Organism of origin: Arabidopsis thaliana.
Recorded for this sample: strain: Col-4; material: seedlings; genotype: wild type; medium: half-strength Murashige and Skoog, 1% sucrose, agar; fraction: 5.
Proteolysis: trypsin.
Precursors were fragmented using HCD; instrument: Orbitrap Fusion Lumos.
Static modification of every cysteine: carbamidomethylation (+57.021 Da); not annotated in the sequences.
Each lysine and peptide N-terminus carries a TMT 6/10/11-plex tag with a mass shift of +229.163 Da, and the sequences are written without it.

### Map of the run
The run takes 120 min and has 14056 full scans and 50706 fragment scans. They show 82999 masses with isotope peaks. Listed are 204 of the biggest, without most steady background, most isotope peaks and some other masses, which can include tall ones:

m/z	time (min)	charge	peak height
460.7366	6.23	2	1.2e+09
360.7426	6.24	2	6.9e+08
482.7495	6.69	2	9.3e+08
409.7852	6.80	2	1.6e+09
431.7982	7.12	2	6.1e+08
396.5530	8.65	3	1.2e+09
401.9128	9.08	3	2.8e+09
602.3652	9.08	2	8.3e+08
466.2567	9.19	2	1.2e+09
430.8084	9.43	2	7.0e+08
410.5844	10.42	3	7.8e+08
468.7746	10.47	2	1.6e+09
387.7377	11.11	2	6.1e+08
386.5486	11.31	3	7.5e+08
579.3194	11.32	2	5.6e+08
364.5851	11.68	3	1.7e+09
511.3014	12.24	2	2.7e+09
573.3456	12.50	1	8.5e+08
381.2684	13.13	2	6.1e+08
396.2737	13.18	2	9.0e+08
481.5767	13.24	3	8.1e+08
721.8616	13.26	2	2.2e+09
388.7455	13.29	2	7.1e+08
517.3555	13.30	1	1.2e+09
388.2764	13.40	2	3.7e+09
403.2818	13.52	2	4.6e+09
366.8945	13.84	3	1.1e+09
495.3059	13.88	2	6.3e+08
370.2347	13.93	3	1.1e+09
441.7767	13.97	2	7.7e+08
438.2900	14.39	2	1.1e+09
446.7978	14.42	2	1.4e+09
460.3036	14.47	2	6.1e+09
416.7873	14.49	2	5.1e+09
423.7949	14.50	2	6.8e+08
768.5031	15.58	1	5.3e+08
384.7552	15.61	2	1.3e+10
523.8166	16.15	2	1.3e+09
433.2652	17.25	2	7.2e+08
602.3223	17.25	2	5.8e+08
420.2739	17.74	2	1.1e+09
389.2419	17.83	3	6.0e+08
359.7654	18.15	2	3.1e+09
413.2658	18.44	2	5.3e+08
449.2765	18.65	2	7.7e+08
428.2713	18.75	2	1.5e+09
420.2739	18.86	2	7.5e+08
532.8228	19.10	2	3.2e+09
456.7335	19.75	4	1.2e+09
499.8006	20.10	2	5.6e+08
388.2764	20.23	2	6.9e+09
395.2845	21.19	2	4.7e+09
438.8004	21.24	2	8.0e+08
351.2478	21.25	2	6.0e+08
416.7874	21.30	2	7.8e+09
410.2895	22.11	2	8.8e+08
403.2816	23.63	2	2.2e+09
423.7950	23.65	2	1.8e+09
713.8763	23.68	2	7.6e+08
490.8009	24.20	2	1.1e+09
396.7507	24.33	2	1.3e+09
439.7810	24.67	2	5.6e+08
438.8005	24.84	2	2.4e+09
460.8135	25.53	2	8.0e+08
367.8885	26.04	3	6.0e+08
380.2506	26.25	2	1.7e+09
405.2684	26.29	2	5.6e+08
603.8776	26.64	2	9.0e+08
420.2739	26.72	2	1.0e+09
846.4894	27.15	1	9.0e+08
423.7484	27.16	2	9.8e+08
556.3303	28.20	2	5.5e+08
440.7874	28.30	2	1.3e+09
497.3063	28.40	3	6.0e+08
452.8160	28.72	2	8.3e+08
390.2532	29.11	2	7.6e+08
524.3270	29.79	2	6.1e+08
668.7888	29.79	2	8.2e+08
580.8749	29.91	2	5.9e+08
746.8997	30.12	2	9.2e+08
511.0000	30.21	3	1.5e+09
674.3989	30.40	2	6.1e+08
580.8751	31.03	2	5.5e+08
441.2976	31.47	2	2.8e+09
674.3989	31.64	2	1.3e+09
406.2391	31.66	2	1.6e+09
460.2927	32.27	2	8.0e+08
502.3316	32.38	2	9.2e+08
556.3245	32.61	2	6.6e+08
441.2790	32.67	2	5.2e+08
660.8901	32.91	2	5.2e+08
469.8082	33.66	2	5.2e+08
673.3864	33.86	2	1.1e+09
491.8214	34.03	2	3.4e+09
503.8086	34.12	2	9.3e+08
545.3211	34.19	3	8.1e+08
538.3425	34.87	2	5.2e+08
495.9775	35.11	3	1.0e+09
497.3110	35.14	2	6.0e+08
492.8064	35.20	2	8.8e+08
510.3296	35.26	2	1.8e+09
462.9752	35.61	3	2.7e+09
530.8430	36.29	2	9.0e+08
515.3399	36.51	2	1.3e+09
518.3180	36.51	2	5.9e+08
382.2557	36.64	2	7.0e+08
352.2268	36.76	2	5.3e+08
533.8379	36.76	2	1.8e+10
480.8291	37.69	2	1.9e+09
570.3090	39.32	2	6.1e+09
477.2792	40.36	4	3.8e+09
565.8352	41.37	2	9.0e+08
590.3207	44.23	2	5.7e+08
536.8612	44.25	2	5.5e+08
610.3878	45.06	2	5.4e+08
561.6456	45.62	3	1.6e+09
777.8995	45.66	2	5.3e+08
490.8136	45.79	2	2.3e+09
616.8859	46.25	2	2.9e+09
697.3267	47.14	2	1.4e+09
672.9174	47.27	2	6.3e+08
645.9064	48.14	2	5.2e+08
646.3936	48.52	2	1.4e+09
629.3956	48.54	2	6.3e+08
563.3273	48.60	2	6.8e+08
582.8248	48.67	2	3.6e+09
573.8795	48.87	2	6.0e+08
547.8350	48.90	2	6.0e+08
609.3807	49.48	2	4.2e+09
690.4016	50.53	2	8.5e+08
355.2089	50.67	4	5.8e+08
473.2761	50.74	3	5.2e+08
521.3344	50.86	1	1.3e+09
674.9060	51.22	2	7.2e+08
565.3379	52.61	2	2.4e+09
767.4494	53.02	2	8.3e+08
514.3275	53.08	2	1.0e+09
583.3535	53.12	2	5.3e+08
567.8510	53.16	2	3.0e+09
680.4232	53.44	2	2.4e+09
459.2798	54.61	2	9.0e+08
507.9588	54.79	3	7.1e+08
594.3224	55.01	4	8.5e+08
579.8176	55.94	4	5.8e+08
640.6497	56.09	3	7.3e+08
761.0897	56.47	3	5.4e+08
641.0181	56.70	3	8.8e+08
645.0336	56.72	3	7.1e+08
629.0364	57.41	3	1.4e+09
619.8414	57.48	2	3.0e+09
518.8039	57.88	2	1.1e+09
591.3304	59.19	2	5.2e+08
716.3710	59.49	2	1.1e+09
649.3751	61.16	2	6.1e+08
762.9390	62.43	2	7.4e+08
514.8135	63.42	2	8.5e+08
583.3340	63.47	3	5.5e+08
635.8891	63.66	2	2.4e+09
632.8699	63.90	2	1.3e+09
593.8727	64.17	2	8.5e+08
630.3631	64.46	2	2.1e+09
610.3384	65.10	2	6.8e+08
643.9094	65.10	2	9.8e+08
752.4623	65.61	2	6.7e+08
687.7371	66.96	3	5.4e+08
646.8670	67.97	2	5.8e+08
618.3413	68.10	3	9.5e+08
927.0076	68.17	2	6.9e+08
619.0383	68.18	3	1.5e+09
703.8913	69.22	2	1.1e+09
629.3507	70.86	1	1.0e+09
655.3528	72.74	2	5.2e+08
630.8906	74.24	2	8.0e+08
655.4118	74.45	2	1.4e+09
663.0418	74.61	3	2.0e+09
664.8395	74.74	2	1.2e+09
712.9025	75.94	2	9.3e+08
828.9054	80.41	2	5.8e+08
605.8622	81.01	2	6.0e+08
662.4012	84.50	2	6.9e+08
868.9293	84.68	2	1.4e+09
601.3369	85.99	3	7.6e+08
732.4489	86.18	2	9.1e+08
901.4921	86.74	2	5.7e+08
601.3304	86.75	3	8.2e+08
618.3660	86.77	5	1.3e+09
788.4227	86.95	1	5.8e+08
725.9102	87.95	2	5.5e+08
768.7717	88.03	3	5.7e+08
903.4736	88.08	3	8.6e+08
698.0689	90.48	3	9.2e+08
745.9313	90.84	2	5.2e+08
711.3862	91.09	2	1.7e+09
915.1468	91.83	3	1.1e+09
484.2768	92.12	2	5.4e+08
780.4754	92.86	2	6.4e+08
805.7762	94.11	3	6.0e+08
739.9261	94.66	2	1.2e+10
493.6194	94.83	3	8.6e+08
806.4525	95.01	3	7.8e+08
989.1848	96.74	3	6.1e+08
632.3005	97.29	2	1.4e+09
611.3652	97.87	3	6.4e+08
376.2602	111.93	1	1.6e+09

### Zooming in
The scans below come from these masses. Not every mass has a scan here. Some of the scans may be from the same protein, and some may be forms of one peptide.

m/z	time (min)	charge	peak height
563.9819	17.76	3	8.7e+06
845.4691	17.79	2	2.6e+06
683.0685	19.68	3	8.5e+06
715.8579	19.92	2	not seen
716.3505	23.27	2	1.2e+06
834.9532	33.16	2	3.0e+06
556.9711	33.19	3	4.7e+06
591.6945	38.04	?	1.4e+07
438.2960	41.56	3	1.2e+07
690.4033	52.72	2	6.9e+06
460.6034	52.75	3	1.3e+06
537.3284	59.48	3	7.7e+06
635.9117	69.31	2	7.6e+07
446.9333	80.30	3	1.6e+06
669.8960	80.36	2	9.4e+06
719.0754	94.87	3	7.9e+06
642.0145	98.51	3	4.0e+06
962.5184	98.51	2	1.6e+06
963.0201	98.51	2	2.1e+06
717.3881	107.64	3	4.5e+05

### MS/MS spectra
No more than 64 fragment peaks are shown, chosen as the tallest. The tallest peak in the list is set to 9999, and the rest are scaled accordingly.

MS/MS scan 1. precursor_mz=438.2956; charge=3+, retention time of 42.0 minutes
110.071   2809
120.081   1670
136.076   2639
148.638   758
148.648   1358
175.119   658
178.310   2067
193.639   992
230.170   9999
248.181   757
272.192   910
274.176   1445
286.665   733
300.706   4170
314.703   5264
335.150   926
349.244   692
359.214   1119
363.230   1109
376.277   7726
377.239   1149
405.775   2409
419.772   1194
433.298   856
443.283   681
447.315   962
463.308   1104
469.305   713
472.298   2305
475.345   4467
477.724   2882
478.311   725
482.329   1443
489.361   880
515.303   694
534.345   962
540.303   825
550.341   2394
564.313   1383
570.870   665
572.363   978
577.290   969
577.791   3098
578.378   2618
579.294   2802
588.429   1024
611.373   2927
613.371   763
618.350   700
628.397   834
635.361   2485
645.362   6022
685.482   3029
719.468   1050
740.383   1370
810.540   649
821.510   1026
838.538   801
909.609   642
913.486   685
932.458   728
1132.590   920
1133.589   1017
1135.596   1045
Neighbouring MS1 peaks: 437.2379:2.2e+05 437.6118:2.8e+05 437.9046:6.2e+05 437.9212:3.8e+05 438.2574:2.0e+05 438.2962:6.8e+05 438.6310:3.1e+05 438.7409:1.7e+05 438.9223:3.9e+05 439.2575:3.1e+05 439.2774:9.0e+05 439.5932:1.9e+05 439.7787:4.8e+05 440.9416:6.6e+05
Fragment annotation:
  376.277 y1
  475.345 y2
  588.429 y3
  685.482 y4
  193.639 b1²⁺
  628.397 b3
  314.703 b3²⁺
  363.230 b4²⁺
  838.538 b5
  419.772 b5²⁺
  469.305 b6²⁺
  482.329 b2-NH3
  611.373 b3-NH3
  821.510 b5-NH3
  810.540 a5
  230.170 intact tag
Rank 1: RIEPLVK
How sure: confident
Source protein: Probable plastid-lipid-associated protein 1, chloroplastic (PAP1, O81439)

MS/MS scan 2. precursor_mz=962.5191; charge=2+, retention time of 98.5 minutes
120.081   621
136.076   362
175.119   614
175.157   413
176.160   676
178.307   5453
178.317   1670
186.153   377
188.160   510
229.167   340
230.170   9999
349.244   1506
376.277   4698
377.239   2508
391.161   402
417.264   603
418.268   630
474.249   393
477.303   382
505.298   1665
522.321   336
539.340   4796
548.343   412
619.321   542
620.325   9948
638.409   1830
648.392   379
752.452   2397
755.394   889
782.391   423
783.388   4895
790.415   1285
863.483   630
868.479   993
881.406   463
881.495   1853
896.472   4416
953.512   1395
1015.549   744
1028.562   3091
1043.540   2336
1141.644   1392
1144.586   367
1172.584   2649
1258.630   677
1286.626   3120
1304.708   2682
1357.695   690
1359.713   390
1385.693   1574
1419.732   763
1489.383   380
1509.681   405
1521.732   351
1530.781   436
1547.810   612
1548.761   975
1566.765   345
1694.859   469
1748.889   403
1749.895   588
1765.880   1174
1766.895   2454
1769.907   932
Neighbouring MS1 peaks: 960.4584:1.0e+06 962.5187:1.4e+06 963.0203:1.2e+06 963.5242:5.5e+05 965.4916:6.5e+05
Fragment annotation:
  376.277 y1
  539.340 y2
  638.409 y3
  752.452 y4
  881.495 y5
  1028.562 y6
  1141.644 y7
  1304.708 y8
  1419.732 y9
  377.239 b1
  505.298 b2
  620.325 b3
  783.388 b4
  896.472 b5
  1043.540 b6
  1172.584 b7
  1286.626 b8
  1385.693 b9
  1548.761 b10
  863.483 y5-H2O
  1530.781 y10-NH3
  349.244 a1
  477.303 a2
  755.394 a4
  868.479 a5
  1015.549 a6
  1144.586 a7
  1258.630 a8
  1357.695 a9
  953.512 p-H2O²⁺
  391.161 FEN internal
  120.081 F immonium
  136.076 Y immonium
  230.170 intact tag
Rank 1: FQDYLFENVYK
How sure: confident
Source protein: Uncharacterized protein (C24_LOCUS13173, A0A5S9XDM0)

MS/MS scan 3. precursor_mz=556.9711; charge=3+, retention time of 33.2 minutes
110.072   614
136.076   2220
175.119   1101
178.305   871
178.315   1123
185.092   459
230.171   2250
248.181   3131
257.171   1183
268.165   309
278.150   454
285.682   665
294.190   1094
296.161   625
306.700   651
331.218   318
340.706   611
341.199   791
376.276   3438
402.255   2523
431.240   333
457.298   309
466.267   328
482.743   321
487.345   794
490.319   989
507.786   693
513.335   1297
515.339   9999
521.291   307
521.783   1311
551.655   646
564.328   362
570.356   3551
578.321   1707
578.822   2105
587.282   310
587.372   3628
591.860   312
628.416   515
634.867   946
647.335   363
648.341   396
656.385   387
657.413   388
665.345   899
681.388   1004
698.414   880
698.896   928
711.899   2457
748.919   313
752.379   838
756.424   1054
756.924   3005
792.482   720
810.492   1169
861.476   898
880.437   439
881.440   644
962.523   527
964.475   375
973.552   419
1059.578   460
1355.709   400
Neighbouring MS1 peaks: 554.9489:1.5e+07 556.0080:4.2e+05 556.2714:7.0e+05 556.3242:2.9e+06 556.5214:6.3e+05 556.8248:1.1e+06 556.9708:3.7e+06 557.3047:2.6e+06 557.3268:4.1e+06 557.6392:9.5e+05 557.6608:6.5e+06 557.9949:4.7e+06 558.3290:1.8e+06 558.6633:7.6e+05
Fragment annotation:
  376.276 y1
  490.319 y2
  587.372 y3
  294.190 y3²⁺
  521.291 b3
  665.345 b5
  752.379 b6
  880.437 b7
  647.335 b5-H2O
  230.171 intact tag
Rank 1: FGSGSSQTTPNK
How sure: confident
Source protein: Uncharacterized protein (C24_LOCUS13173, A0A5S9XDM0)
Probable co-eluting peptide: TAIPPTYQGHK/3 at m/z 557.66, with b2 402.255, y2 513.335, b3 515.339, y3 570.356, y4 698.414, b6 810.492, y5 861.476, y6 962.523, b7 973.552, y7 1059.578

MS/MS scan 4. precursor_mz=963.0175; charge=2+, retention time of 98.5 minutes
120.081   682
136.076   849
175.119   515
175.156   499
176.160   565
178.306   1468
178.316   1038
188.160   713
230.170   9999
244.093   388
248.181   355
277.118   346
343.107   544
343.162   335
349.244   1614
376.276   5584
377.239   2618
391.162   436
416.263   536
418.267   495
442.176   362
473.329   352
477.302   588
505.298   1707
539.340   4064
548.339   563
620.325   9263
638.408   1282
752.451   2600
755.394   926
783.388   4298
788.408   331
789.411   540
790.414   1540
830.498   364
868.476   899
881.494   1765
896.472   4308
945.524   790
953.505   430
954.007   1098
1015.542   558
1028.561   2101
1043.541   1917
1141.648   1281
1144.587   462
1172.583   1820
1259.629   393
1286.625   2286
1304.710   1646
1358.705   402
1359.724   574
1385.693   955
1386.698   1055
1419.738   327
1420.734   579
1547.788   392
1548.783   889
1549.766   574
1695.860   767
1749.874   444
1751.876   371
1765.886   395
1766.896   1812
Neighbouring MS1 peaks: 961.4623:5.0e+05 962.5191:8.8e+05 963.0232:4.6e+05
Fragment annotation:
  376.276 y1
  539.340 y2
  638.408 y3
  752.451 y4
  881.494 y5
  1028.561 y6
  1141.648 y7
  1304.710 y8
  1419.738 y9
  1547.788 y10
  377.239 b1
  505.298 b2
  620.325 b3
  783.388 b4
  896.472 b5
  1043.541 b6
  1172.583 b7
  1286.625 b8
  1385.693 b9
  349.244 a1
  477.302 a2
  755.394 a4
  868.476 a5
  1015.542 a6
  1144.587 a7
  953.505 p-H2O²⁺
  954.007 p-NH3²⁺
  244.093 QD internal
  277.118 FE internal
  343.162 ENV internal
  391.162 FEN internal
  120.081 F immonium
  136.076 Y immonium
  230.170 intact tag
  1386.698 b9 13C
  1420.734 y9 13C
  1548.783 y10 13C
Rank 1: FQDYLFENVYK selected as M+1
How sure: confident
Source protein: Uncharacterized protein (C24_LOCUS13173, A0A5S9XDM0)

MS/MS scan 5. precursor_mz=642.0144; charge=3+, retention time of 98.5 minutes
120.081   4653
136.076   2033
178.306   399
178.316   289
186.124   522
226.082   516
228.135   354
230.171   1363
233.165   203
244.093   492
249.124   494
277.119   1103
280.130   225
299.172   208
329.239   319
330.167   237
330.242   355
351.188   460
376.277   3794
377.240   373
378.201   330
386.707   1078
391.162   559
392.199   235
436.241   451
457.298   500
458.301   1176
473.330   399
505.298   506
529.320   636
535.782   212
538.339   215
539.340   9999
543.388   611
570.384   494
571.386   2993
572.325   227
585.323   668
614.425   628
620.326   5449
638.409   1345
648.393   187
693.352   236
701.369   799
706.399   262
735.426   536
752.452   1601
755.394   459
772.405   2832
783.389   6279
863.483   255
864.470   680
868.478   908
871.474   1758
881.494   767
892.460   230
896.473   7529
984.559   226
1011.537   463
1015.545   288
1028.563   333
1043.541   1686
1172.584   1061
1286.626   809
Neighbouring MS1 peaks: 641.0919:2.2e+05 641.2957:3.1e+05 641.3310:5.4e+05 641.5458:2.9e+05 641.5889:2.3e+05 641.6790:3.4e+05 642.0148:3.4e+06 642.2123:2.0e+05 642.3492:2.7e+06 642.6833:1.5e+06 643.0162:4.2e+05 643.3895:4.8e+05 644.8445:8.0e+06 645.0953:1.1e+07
Same neutral mass as scan 2, in a different charge state and at about the same time. Recurring here: scan 2's b7, b8, y1, y2, y3, y4, y5 and y6.
Fragment annotation:
  376.277 y1
  539.340 y2
  638.409 y3
  752.452 y4
  881.494 y5
  1028.563 y6
  377.240 b1
  505.298 b2
  620.326 b3
  783.389 b4
  896.473 b5
  1043.541 b6
  1172.584 b7
  1286.626 b8
  735.426 y4-NH3
  863.483 y5-H2O
  864.470 y5-NH3
  1011.537 y6-NH3
  701.369 y9-H2O²⁺
  755.394 a4
  868.478 a5
  1015.545 a6
  244.093 QD internal
  249.124 FE-CO internal
  277.119 FE internal
  391.162 FEN internal
  120.081 F immonium
  136.076 Y immonium
  230.171 intact tag
Rank 1: FQDYLFENVYK
How sure: confident
Source protein: Uncharacterized protein (C24_LOCUS13173, A0A5S9XDM0)

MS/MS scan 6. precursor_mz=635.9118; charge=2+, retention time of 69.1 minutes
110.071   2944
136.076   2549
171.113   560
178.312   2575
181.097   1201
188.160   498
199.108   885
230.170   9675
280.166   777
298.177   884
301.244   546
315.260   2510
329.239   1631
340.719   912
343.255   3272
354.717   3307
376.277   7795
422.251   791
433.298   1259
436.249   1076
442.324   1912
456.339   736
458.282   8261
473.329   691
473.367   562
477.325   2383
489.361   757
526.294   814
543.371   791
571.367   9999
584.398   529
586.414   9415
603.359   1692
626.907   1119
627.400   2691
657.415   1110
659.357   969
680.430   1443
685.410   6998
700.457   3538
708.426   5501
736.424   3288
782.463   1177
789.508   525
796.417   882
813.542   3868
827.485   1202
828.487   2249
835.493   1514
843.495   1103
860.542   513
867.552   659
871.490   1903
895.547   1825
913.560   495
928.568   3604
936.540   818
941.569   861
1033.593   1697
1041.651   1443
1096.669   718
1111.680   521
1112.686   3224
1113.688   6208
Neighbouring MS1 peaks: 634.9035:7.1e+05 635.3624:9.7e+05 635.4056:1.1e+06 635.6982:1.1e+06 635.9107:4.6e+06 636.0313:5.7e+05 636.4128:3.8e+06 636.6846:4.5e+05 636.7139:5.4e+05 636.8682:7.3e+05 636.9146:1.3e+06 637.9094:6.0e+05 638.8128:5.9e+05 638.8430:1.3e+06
Fragment annotation:
  376.277 y1
  489.361 y2
  586.414 y3
  700.457 y4
  813.542 y5
  928.568 y6
  343.255 b1
  458.282 b2
  571.367 b3
  685.410 b4
  782.463 b5
  895.547 b6
  315.260 a1
  543.371 a3
  657.415 a4
  867.552 a6
  626.907 p-H2O²⁺
  627.400 p-NH3²⁺
  230.170 intact tag
Rank 1: IDLNPIK
How sure: probable
Lower-ranked matches: LDLNPIK [unlikely]
Source protein: Probable plastid-lipid-associated protein 1, chloroplastic (PAP1, O81439) (or a close relative)
Probable co-eluting peptide: LLDHYPTVVCTK/3 at m/z 635.36, with b2 456.339, y2 477.325, b4 708.426, y4 736.424, y5 835.493, b5 871.490, y6 936.540, y7 1033.593

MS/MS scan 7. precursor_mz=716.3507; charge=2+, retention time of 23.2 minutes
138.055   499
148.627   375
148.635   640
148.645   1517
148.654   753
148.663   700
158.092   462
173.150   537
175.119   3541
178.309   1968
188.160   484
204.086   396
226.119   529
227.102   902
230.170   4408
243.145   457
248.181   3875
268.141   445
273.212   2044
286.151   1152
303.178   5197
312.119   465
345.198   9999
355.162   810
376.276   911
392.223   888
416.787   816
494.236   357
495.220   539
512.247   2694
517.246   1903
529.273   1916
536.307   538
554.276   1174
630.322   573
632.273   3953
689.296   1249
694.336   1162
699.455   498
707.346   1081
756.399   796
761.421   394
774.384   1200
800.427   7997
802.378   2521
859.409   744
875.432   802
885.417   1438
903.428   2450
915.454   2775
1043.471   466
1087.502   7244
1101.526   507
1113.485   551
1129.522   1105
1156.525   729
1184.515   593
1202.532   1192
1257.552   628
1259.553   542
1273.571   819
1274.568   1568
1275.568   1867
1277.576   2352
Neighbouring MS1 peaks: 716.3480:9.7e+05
Fragment annotation:
  175.119 y1
  303.178 y2
  529.273 y4
  630.322 y5
  800.427 y7
  915.454 y8
  1087.502 y10
  345.198 b1
  517.246 b3
  632.273 b4
  689.296 b5
  802.378 b6
  903.428 b7
  1129.522 b9
  158.092 y1-NH3
  286.151 y2-NH3
  512.247 y4-NH3
  885.417 b7-H2O
  774.384 a6
  875.432 a7
  1101.526 a9
  707.346 p-H2O²⁺
  227.102 PE internal
  355.162 PEQ internal
  230.170 intact tag
Rank 1: N[Deamidated]GDDGLTPEQR
How sure: confident
Source protein: Small EDRK-rich factor-like N-terminal domain-containing protein (AN1_LOCUS17976, A0A654FNX9)

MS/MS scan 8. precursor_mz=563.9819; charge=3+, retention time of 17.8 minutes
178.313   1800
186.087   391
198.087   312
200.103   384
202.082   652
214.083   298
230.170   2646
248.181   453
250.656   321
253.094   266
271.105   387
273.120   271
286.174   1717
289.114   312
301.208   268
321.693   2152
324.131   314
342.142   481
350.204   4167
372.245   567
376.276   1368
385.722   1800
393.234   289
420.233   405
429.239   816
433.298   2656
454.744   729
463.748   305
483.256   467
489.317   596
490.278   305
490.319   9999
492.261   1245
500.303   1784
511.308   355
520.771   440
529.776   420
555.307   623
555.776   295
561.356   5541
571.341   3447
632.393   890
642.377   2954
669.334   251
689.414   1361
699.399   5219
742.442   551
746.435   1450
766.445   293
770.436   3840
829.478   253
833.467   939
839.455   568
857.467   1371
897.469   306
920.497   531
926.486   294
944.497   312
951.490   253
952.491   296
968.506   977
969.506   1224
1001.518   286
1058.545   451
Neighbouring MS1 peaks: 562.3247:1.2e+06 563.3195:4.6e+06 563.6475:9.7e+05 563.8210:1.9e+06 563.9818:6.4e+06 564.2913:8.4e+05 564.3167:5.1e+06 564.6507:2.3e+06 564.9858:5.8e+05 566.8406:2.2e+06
Fragment annotation:
  376.276 y1
  433.298 y2
  490.319 y3
  561.356 y4
  632.393 y5
  689.414 y6
  746.435 y7
  833.467 y8
  920.497 y9
  301.208 b1
  372.245 b2
  500.303 b3
  571.341 b4
  642.377 b5
  699.399 b6
  770.436 b7
  857.467 b8
  944.497 b9
  1001.518 b10
  1058.545 b11
  839.455 b8-H2O
  926.486 b9-H2O
  742.442 a7
  829.478 a8
  186.087 GGA internal
  200.103 AQ internal
  202.082 SGG internal
  273.120 SGGA internal
  289.114 SSGG internal
  230.170 intact tag
Rank 1: AAQAAGASSGGAAGGK
How sure: confident
Source protein: Small EDRK-rich factor-like N-terminal domain-containing protein (AN1_LOCUS17976, A0A654FNX9)

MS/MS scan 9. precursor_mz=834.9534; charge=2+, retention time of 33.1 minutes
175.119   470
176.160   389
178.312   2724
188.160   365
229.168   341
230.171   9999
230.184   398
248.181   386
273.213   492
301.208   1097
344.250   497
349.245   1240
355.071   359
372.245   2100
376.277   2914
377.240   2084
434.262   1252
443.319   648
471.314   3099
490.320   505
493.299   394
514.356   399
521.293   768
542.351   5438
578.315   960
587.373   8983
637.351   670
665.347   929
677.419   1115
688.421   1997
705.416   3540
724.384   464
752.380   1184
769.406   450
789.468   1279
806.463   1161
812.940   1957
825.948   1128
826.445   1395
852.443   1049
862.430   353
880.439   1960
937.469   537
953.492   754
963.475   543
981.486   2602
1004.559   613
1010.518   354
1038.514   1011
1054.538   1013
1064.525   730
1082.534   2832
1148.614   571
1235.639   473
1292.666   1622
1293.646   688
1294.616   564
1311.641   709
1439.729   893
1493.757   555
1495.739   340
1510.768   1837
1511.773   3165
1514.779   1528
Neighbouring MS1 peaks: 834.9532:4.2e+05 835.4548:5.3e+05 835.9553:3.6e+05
Same neutral mass as scan 3, in a different charge state and at about the same time. Recurring here: scan 3's b3, b5, b6, b7, y1, y2 and y3.
Fragment annotation:
  376.277 y1
  490.320 y2
  587.373 y3
  688.421 y4
  789.468 y5
  1004.559 y7
  1148.614 y9
  1235.639 y10
  1292.666 y11
  377.240 b1
  434.262 b2
  521.293 b3
  578.315 b4
  665.347 b5
  752.380 b6
  880.439 b7
  981.486 b8
  1082.534 b9
  862.430 b7-H2O
  963.475 b8-H2O
  1064.525 b9-H2O
  349.245 a1
  493.299 a3
  637.351 a5
  724.384 a6
  852.443 a7
  953.492 a8
  1054.538 a9
  825.948 p-H2O²⁺
  826.445 p-NH3²⁺
  230.171 intact tag
Rank 1: FGSGSSQTTPNK
How sure: confident
Source protein: Uncharacterized protein (C24_LOCUS13173, A0A5S9XDM0)

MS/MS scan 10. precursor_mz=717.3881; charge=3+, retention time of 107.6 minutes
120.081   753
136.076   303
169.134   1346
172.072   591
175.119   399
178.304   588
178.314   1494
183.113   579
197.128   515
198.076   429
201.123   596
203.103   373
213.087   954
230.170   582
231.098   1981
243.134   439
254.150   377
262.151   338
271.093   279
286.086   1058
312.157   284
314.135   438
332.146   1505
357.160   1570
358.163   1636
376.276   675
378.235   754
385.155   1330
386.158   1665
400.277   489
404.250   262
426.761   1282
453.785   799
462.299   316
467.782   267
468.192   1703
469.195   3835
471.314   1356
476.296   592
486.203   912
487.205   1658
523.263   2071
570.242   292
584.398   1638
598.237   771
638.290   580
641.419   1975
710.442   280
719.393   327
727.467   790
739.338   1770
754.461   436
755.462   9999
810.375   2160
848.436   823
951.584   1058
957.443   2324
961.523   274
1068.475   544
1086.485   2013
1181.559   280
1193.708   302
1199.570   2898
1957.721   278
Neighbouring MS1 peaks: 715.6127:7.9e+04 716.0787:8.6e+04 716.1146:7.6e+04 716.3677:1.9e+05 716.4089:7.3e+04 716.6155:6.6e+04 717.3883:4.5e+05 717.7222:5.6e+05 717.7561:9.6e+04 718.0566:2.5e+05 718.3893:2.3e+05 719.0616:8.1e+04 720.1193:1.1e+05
Fragment annotation:
  175.119 y1
  262.151 y2
  523.263 y4
  638.290 y5
  739.338 y6
  810.375 y7
  957.443 y8
  1086.485 y9
  1199.570 y10
  400.277 b2
  471.314 b3
  584.398 b4
  641.419 b5
  755.462 b6
  951.584 b8
  1193.708 b10
  1068.475 y9-H2O
  1181.559 y10-H2O
  727.467 a6
  169.134 PV-CO internal
  172.072 GN internal
  197.128 PV internal
  243.134 LE internal
  120.081 F immonium
  230.170 intact tag
Rank 1: GIAIGNPVLEFATDFNSR
How sure: confident
Source protein: Serine carboxypeptidase-like 45 (SCPL45, Q93Y09)

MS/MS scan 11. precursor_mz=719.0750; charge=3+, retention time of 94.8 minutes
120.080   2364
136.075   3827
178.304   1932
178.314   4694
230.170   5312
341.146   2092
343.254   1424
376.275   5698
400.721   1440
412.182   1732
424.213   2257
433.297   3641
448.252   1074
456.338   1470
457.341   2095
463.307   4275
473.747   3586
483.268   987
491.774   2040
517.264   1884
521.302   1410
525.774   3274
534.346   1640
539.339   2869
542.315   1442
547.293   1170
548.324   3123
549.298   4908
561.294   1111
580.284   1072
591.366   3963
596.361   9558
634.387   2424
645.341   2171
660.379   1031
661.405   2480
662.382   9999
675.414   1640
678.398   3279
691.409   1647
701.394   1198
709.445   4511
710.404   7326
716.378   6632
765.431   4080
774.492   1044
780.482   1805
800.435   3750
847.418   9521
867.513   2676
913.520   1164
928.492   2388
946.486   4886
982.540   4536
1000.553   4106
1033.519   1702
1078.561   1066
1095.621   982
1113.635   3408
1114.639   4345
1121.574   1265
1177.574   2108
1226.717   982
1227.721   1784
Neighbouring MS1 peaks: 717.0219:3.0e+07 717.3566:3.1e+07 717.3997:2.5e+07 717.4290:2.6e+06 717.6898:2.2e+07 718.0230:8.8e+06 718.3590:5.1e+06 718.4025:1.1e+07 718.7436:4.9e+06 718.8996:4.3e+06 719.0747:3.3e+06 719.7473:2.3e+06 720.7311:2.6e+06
Fragment annotation:
  376.275 y1
  433.297 y2
  548.324 y3
  661.405 y4
  774.492 y5
  542.315 b3
  710.404 b5
  1121.574 b9
  1033.519 b8-NH3
  120.080 F immonium
  230.170 intact tag
Rank 1: NPTPAPNEALFLLN[Deamidated]GK
How sure: confident
Source protein: Probable plastid-lipid-associated protein 1, chloroplastic (PAP1, O81439)

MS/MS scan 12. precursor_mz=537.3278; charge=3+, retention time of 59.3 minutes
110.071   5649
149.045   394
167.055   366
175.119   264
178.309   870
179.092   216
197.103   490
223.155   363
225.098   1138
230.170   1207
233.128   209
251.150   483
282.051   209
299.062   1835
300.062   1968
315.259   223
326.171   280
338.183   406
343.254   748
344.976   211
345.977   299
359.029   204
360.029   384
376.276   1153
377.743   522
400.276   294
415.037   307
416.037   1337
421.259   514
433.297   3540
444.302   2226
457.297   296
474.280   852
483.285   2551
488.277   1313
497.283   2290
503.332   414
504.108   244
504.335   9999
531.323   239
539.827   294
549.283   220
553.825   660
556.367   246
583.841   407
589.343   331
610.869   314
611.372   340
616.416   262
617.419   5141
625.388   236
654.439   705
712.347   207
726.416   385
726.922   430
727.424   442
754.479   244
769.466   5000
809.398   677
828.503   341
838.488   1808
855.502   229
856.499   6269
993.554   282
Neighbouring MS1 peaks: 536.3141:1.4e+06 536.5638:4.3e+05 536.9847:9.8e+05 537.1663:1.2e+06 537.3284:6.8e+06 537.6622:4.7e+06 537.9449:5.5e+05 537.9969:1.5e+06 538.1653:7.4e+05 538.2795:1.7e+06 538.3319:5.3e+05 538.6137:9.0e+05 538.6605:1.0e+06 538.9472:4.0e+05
Fragment annotation:
  376.276 y1
  433.297 y2
  504.335 y3
  617.419 y4
  754.479 y5
  377.743 y5²⁺
  421.259 y6²⁺
  583.841 y9²⁺
  343.254 b1
  444.302 b2
  654.439 b4
  769.466 b5
  856.499 b6
  993.554 b7
  497.283 b7²⁺
  553.825 b8²⁺
  589.343 b9²⁺
  838.488 b6-H2O
  488.277 b7-H2O²⁺
  315.259 a1
  828.503 a6
  531.323 p-H2O³⁺
  197.103 SH-CO internal
  223.155 HL-CO internal
  225.098 SH internal
  251.150 HL internal
  326.171 PLD internal
  338.183 SHL internal
  110.071 H immonium
  230.170 intact tag
Rank 1: LTPLDSHLAGK
How sure: confident
Source protein: Uncharacterized protein (C24_LOCUS13173, A0A5S9XDM0)

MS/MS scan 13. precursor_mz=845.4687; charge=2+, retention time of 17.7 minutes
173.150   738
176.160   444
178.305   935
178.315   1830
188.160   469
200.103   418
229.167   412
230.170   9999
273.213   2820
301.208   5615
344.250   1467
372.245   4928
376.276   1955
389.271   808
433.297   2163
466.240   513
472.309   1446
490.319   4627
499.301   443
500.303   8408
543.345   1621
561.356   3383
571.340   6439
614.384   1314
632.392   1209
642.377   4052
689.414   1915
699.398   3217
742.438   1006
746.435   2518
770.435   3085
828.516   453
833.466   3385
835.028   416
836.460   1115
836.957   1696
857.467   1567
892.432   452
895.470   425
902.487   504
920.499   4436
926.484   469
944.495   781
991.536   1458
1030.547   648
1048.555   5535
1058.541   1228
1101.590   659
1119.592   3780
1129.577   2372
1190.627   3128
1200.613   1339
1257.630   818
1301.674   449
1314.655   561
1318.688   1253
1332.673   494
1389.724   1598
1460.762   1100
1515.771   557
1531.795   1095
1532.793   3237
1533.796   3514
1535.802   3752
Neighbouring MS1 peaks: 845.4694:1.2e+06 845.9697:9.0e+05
Same neutral mass as scan 8, at another charge and at about the same time. The peaks in common include that scan's y2, y3, y4, y5, y6, y7, y8 and y9.
Fragment annotation:
  376.276 y1
  433.297 y2
  490.319 y3
  561.356 y4
  632.392 y5
  689.414 y6
  746.435 y7
  833.466 y8
  920.499 y9
  991.536 y10
  1048.555 y11
  1119.592 y12
  1190.627 y13
  1318.688 y14
  1389.724 y15
  301.208 b1
  372.245 b2
  500.303 b3
  571.340 b4
  642.377 b5
  699.398 b6
  770.435 b7
  857.467 b8
  944.495 b9
  1058.541 b11
  1129.577 b12
  1200.613 b13
  1257.630 b14
  1314.655 b15
  543.345 y4-H2O
  902.487 y9-H2O
  1030.547 y11-H2O
  1101.590 y12-H2O
  1301.674 y14-NH3
  926.484 b9-H2O
  273.213 a1
  344.250 a2
  472.309 a3
  614.384 a5
  742.438 a7
  836.460 p-H2O²⁺
  836.957 p-NH3²⁺
  200.103 AQ internal
  230.170 intact tag
Rank 1: AAQAAGASSGGAAGGK
How sure: confident
Source protein: Small EDRK-rich factor-like N-terminal domain-containing protein (AN1_LOCUS17976, A0A654FNX9)

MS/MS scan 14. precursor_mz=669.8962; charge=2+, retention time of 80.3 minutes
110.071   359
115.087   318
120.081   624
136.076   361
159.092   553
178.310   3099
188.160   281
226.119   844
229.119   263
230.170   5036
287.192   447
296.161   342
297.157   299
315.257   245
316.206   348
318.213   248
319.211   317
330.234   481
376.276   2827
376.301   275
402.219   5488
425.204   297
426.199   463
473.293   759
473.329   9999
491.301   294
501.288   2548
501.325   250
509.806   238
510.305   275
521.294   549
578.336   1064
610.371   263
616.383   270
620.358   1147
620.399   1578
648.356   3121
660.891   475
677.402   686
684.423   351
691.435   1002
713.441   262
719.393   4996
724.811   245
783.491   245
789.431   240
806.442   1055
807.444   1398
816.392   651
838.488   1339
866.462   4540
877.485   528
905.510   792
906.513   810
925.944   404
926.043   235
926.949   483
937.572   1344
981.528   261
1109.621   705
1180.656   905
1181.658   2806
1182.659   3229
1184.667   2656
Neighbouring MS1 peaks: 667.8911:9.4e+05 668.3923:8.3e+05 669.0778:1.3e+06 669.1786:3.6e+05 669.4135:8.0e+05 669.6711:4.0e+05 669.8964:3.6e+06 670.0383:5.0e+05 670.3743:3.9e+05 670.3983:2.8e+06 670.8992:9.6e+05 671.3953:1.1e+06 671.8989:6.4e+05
Fragment annotation:
  376.276 y1
  473.329 y2
  620.399 y3
  691.435 y4
  937.572 y6
  287.192 b1
  402.219 b2
  501.288 b3
  648.356 b4
  719.393 b5
  866.462 b6
  473.293 a3
  620.358 a4
  660.891 p-H2O²⁺
  120.081 F immonium
  230.170 intact tag
Rank 1: GDVFAFPK
How sure: confident
Source protein: Germin-like protein subfamily 2 member 1 (GLP4, P94014)

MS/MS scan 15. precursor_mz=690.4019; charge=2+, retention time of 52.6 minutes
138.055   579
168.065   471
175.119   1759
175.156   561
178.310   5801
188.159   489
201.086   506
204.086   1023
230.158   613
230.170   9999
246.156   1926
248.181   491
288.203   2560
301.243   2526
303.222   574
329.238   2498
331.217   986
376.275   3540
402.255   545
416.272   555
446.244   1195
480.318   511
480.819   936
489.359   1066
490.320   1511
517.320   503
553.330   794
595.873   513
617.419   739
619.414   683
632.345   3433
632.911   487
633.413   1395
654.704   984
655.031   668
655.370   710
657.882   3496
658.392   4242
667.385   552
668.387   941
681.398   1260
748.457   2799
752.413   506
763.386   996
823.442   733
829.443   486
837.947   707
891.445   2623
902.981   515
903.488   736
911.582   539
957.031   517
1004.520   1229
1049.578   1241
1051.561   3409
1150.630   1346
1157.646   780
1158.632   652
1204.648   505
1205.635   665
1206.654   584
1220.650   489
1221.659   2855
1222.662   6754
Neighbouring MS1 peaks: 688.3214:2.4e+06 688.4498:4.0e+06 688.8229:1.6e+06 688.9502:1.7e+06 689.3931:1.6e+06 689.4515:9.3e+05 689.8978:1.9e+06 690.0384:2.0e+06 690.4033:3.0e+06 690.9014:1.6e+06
Fragment annotation:
  376.275 y1
  489.359 y2
  617.419 y3
  748.457 y4
  1051.561 y7
  329.238 b1
  416.272 b2
  517.320 b3
  632.345 b4
  763.386 b5
  891.445 b6
  1004.520 b7
  301.243 a1
  681.398 p-H2O²⁺
  230.170 intact tag
Rank 1: VSTDMQLK
How sure: confident
Source protein: Uncharacterized protein (C24_LOCUS13173, A0A5S9XDM0)

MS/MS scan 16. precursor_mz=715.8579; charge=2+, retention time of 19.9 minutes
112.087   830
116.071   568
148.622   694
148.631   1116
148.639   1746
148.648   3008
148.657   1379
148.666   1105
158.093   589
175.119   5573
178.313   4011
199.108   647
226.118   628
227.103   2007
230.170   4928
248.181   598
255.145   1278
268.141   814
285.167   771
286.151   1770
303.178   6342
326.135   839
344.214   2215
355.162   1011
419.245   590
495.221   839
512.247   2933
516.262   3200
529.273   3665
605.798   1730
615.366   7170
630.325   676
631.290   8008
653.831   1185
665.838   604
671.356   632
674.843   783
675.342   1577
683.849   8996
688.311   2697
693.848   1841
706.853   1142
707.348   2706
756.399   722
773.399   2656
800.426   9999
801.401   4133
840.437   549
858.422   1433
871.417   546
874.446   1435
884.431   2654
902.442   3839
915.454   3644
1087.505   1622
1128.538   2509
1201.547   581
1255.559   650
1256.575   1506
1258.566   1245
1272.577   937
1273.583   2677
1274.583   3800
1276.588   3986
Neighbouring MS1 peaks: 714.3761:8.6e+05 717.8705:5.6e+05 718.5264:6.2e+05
Relative to scan 7, the neutral mass is about 0.99 Da lighter. The peaks in common include scan 7's y1, y2, y4, y5, y7, y8 and y10. Shifted by that mass: that scan's b1 to 344.214, b3 to 516.262, b4 to 631.290, b5 to 688.311, b6 to 801.401.
Fragment annotation:
  175.119 y1
  303.178 y2
  529.273 y4
  630.325 y5
  800.426 y7
  915.454 y8
  1087.505 y10
  344.214 b1
  516.262 b3
  631.290 b4
  688.311 b5
  801.401 b6
  902.442 b7
  1128.538 b9
  158.093 y1-NH3
  285.167 y2-H2O
  286.151 y2-NH3
  512.247 y4-NH3
  884.431 b7-H2O
  773.399 a6
  874.446 a7
  706.853 p-H2O²⁺
  707.348 p-NH3²⁺
  199.108 TP internal
  227.103 PE internal
  355.162 PEQ internal
  112.087 R-NH3 immonium
  230.170 intact tag
Rank 1: NGDDGLTPEQR
How sure: confident
Source protein: Small EDRK-rich factor-like N-terminal domain-containing protein (AN1_LOCUS17976, A0A654FNX9)

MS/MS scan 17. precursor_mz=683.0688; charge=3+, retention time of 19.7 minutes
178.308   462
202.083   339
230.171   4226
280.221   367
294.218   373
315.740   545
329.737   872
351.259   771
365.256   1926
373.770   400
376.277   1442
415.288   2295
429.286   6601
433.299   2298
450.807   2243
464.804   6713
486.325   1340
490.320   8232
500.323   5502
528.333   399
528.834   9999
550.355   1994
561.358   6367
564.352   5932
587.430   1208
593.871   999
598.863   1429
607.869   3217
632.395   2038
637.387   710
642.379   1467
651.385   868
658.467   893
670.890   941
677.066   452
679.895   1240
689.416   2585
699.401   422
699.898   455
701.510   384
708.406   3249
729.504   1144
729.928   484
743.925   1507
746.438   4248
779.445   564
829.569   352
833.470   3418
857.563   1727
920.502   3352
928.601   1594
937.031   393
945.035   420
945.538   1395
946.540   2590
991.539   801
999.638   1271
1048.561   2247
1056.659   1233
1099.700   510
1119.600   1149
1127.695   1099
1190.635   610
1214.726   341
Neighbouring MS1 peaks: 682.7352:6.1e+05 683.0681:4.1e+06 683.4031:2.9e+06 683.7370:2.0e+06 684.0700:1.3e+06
Relative to scan 8, this peptide measures about 357.26 Da heavier. Shared peaks include that scan's y2, y3, y4, y5, y6, y7, y8 and y9. Moved by the same mass: that scan's b1 to 658.467 (b2 here), b2 to 729.504 (b3 here), b3 to 857.563 (b4 here), b4 to 928.601 (b5 here), b5 to 999.638 (b6 here).
Fragment annotation:
  376.277 y1
  433.299 y2
  490.320 y3
  561.358 y4
  632.395 y5
  689.416 y6
  746.438 y7
  833.470 y8
  920.502 y9
  991.539 y10
  1048.561 y11
  1119.600 y12
  1190.635 y13
  587.430 b1
  294.218 b1²⁺
  658.467 b2
  329.737 b2²⁺
  729.504 b3
  365.256 b3²⁺
  857.563 b4
  429.286 b4²⁺
  928.601 b5
  464.804 b5²⁺
  999.638 b6
  500.323 b6²⁺
  1056.659 b7
  528.834 b7²⁺
  1127.695 b8
  564.352 b8²⁺
  1214.726 b9
  607.869 b9²⁺
  651.385 b10²⁺
  679.895 b11²⁺
  708.406 b12²⁺
  743.925 b13²⁺
  779.445 b14²⁺
  415.288 y2-H2O
  598.863 b9-H2O²⁺
  642.379 b10-H2O²⁺
  670.890 b11-H2O²⁺
  699.401 b12-H2O²⁺
  699.898 b12-NH3²⁺
  701.510 a3
  829.569 a4
  1099.700 a8
  677.066 p-H2O³⁺
  202.083 SGG internal
  230.171 intact tag
Rank 1: KAAQAAGASSGGAAGGK
How sure: confident
Source protein: Small EDRK-rich factor-like N-terminal domain-containing protein (AN1_LOCUS17976, A0A654FNX9)

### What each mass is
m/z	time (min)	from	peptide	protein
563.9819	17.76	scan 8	AAQAAGASSGGAAGGK	Small EDRK-rich factor-like N-terminal domain-containing protein (A0A654FNX9)
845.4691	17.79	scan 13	AAQAAGASSGGAAGGK	Small EDRK-rich factor-like N-terminal domain-containing protein (A0A654FNX9)
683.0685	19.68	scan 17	KAAQAAGASSGGAAGGK	Small EDRK-rich factor-like N-terminal domain-containing protein (A0A654FNX9)
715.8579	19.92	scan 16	NGDDGLTPEQR	Small EDRK-rich factor-like N-terminal domain-containing protein (A0A654FNX9)
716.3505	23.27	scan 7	N[Deamidated]GDDGLTPEQR	Small EDRK-rich factor-like N-terminal domain-containing protein (A0A654FNX9)
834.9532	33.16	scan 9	FGSGSSQTTPNK	Uncharacterized protein (A0A5S9XDM0)
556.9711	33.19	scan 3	FGSGSSQTTPNK	Uncharacterized protein (A0A5S9XDM0)
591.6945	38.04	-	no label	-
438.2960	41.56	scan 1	RIEPLVK	PAP1
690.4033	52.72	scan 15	VSTDMQLK	Uncharacterized protein (A0A5S9XDM0)
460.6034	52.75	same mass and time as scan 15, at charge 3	VSTDMQLK	Uncharacterized protein (A0A5S9XDM0)
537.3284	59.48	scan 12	LTPLDSHLAGK	Uncharacterized protein (A0A5S9XDM0)
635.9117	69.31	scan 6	IDLNPIK	PAP1 (or a close relative)
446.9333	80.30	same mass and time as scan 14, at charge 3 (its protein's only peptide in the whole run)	GDVFAFPK	GLP4 (rests on one peptide)
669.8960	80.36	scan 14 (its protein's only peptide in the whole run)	GDVFAFPK	GLP4 (rests on one peptide)
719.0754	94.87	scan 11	NPTPAPNEALFLLN[Deamidated]GK	PAP1
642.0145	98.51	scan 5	FQDYLFENVYK	Uncharacterized protein (A0A5S9XDM0)
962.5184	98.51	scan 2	FQDYLFENVYK	Uncharacterized protein (A0A5S9XDM0)
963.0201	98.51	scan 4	FQDYLFENVYK selected as M+1	Uncharacterized protein (A0A5S9XDM0)
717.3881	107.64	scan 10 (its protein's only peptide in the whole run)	GIAIGNPVLEFATDFNSR	SCPL45 (rests on one peptide)

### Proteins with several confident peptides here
- Scans 1, 6 and 11: 3 peptides of Probable plastid-lipid-associated protein 1, chloroplastic (PAP1, O81439). These scans cover residues 130-145, 163-169 and 244-250 of its 318 residues. 1 of the peptides could also come from a close relative.
- Scans 2, 3, 4, 5, 9, 12 and 15: 4 peptides of Uncharacterized protein (C24_LOCUS13173, A0A5S9XDM0). These scans cover residues 156-163, 196-206, 313-324 and 532-542 of its 649 residues.
- Scans 7, 8, 13, 16 and 17: 3 peptides of Small EDRK-rich factor-like N-terminal domain-containing protein (AN1_LOCUS17976, A0A654FNX9). These scans cover residues 32-42 and 57-73 of its 79 residues.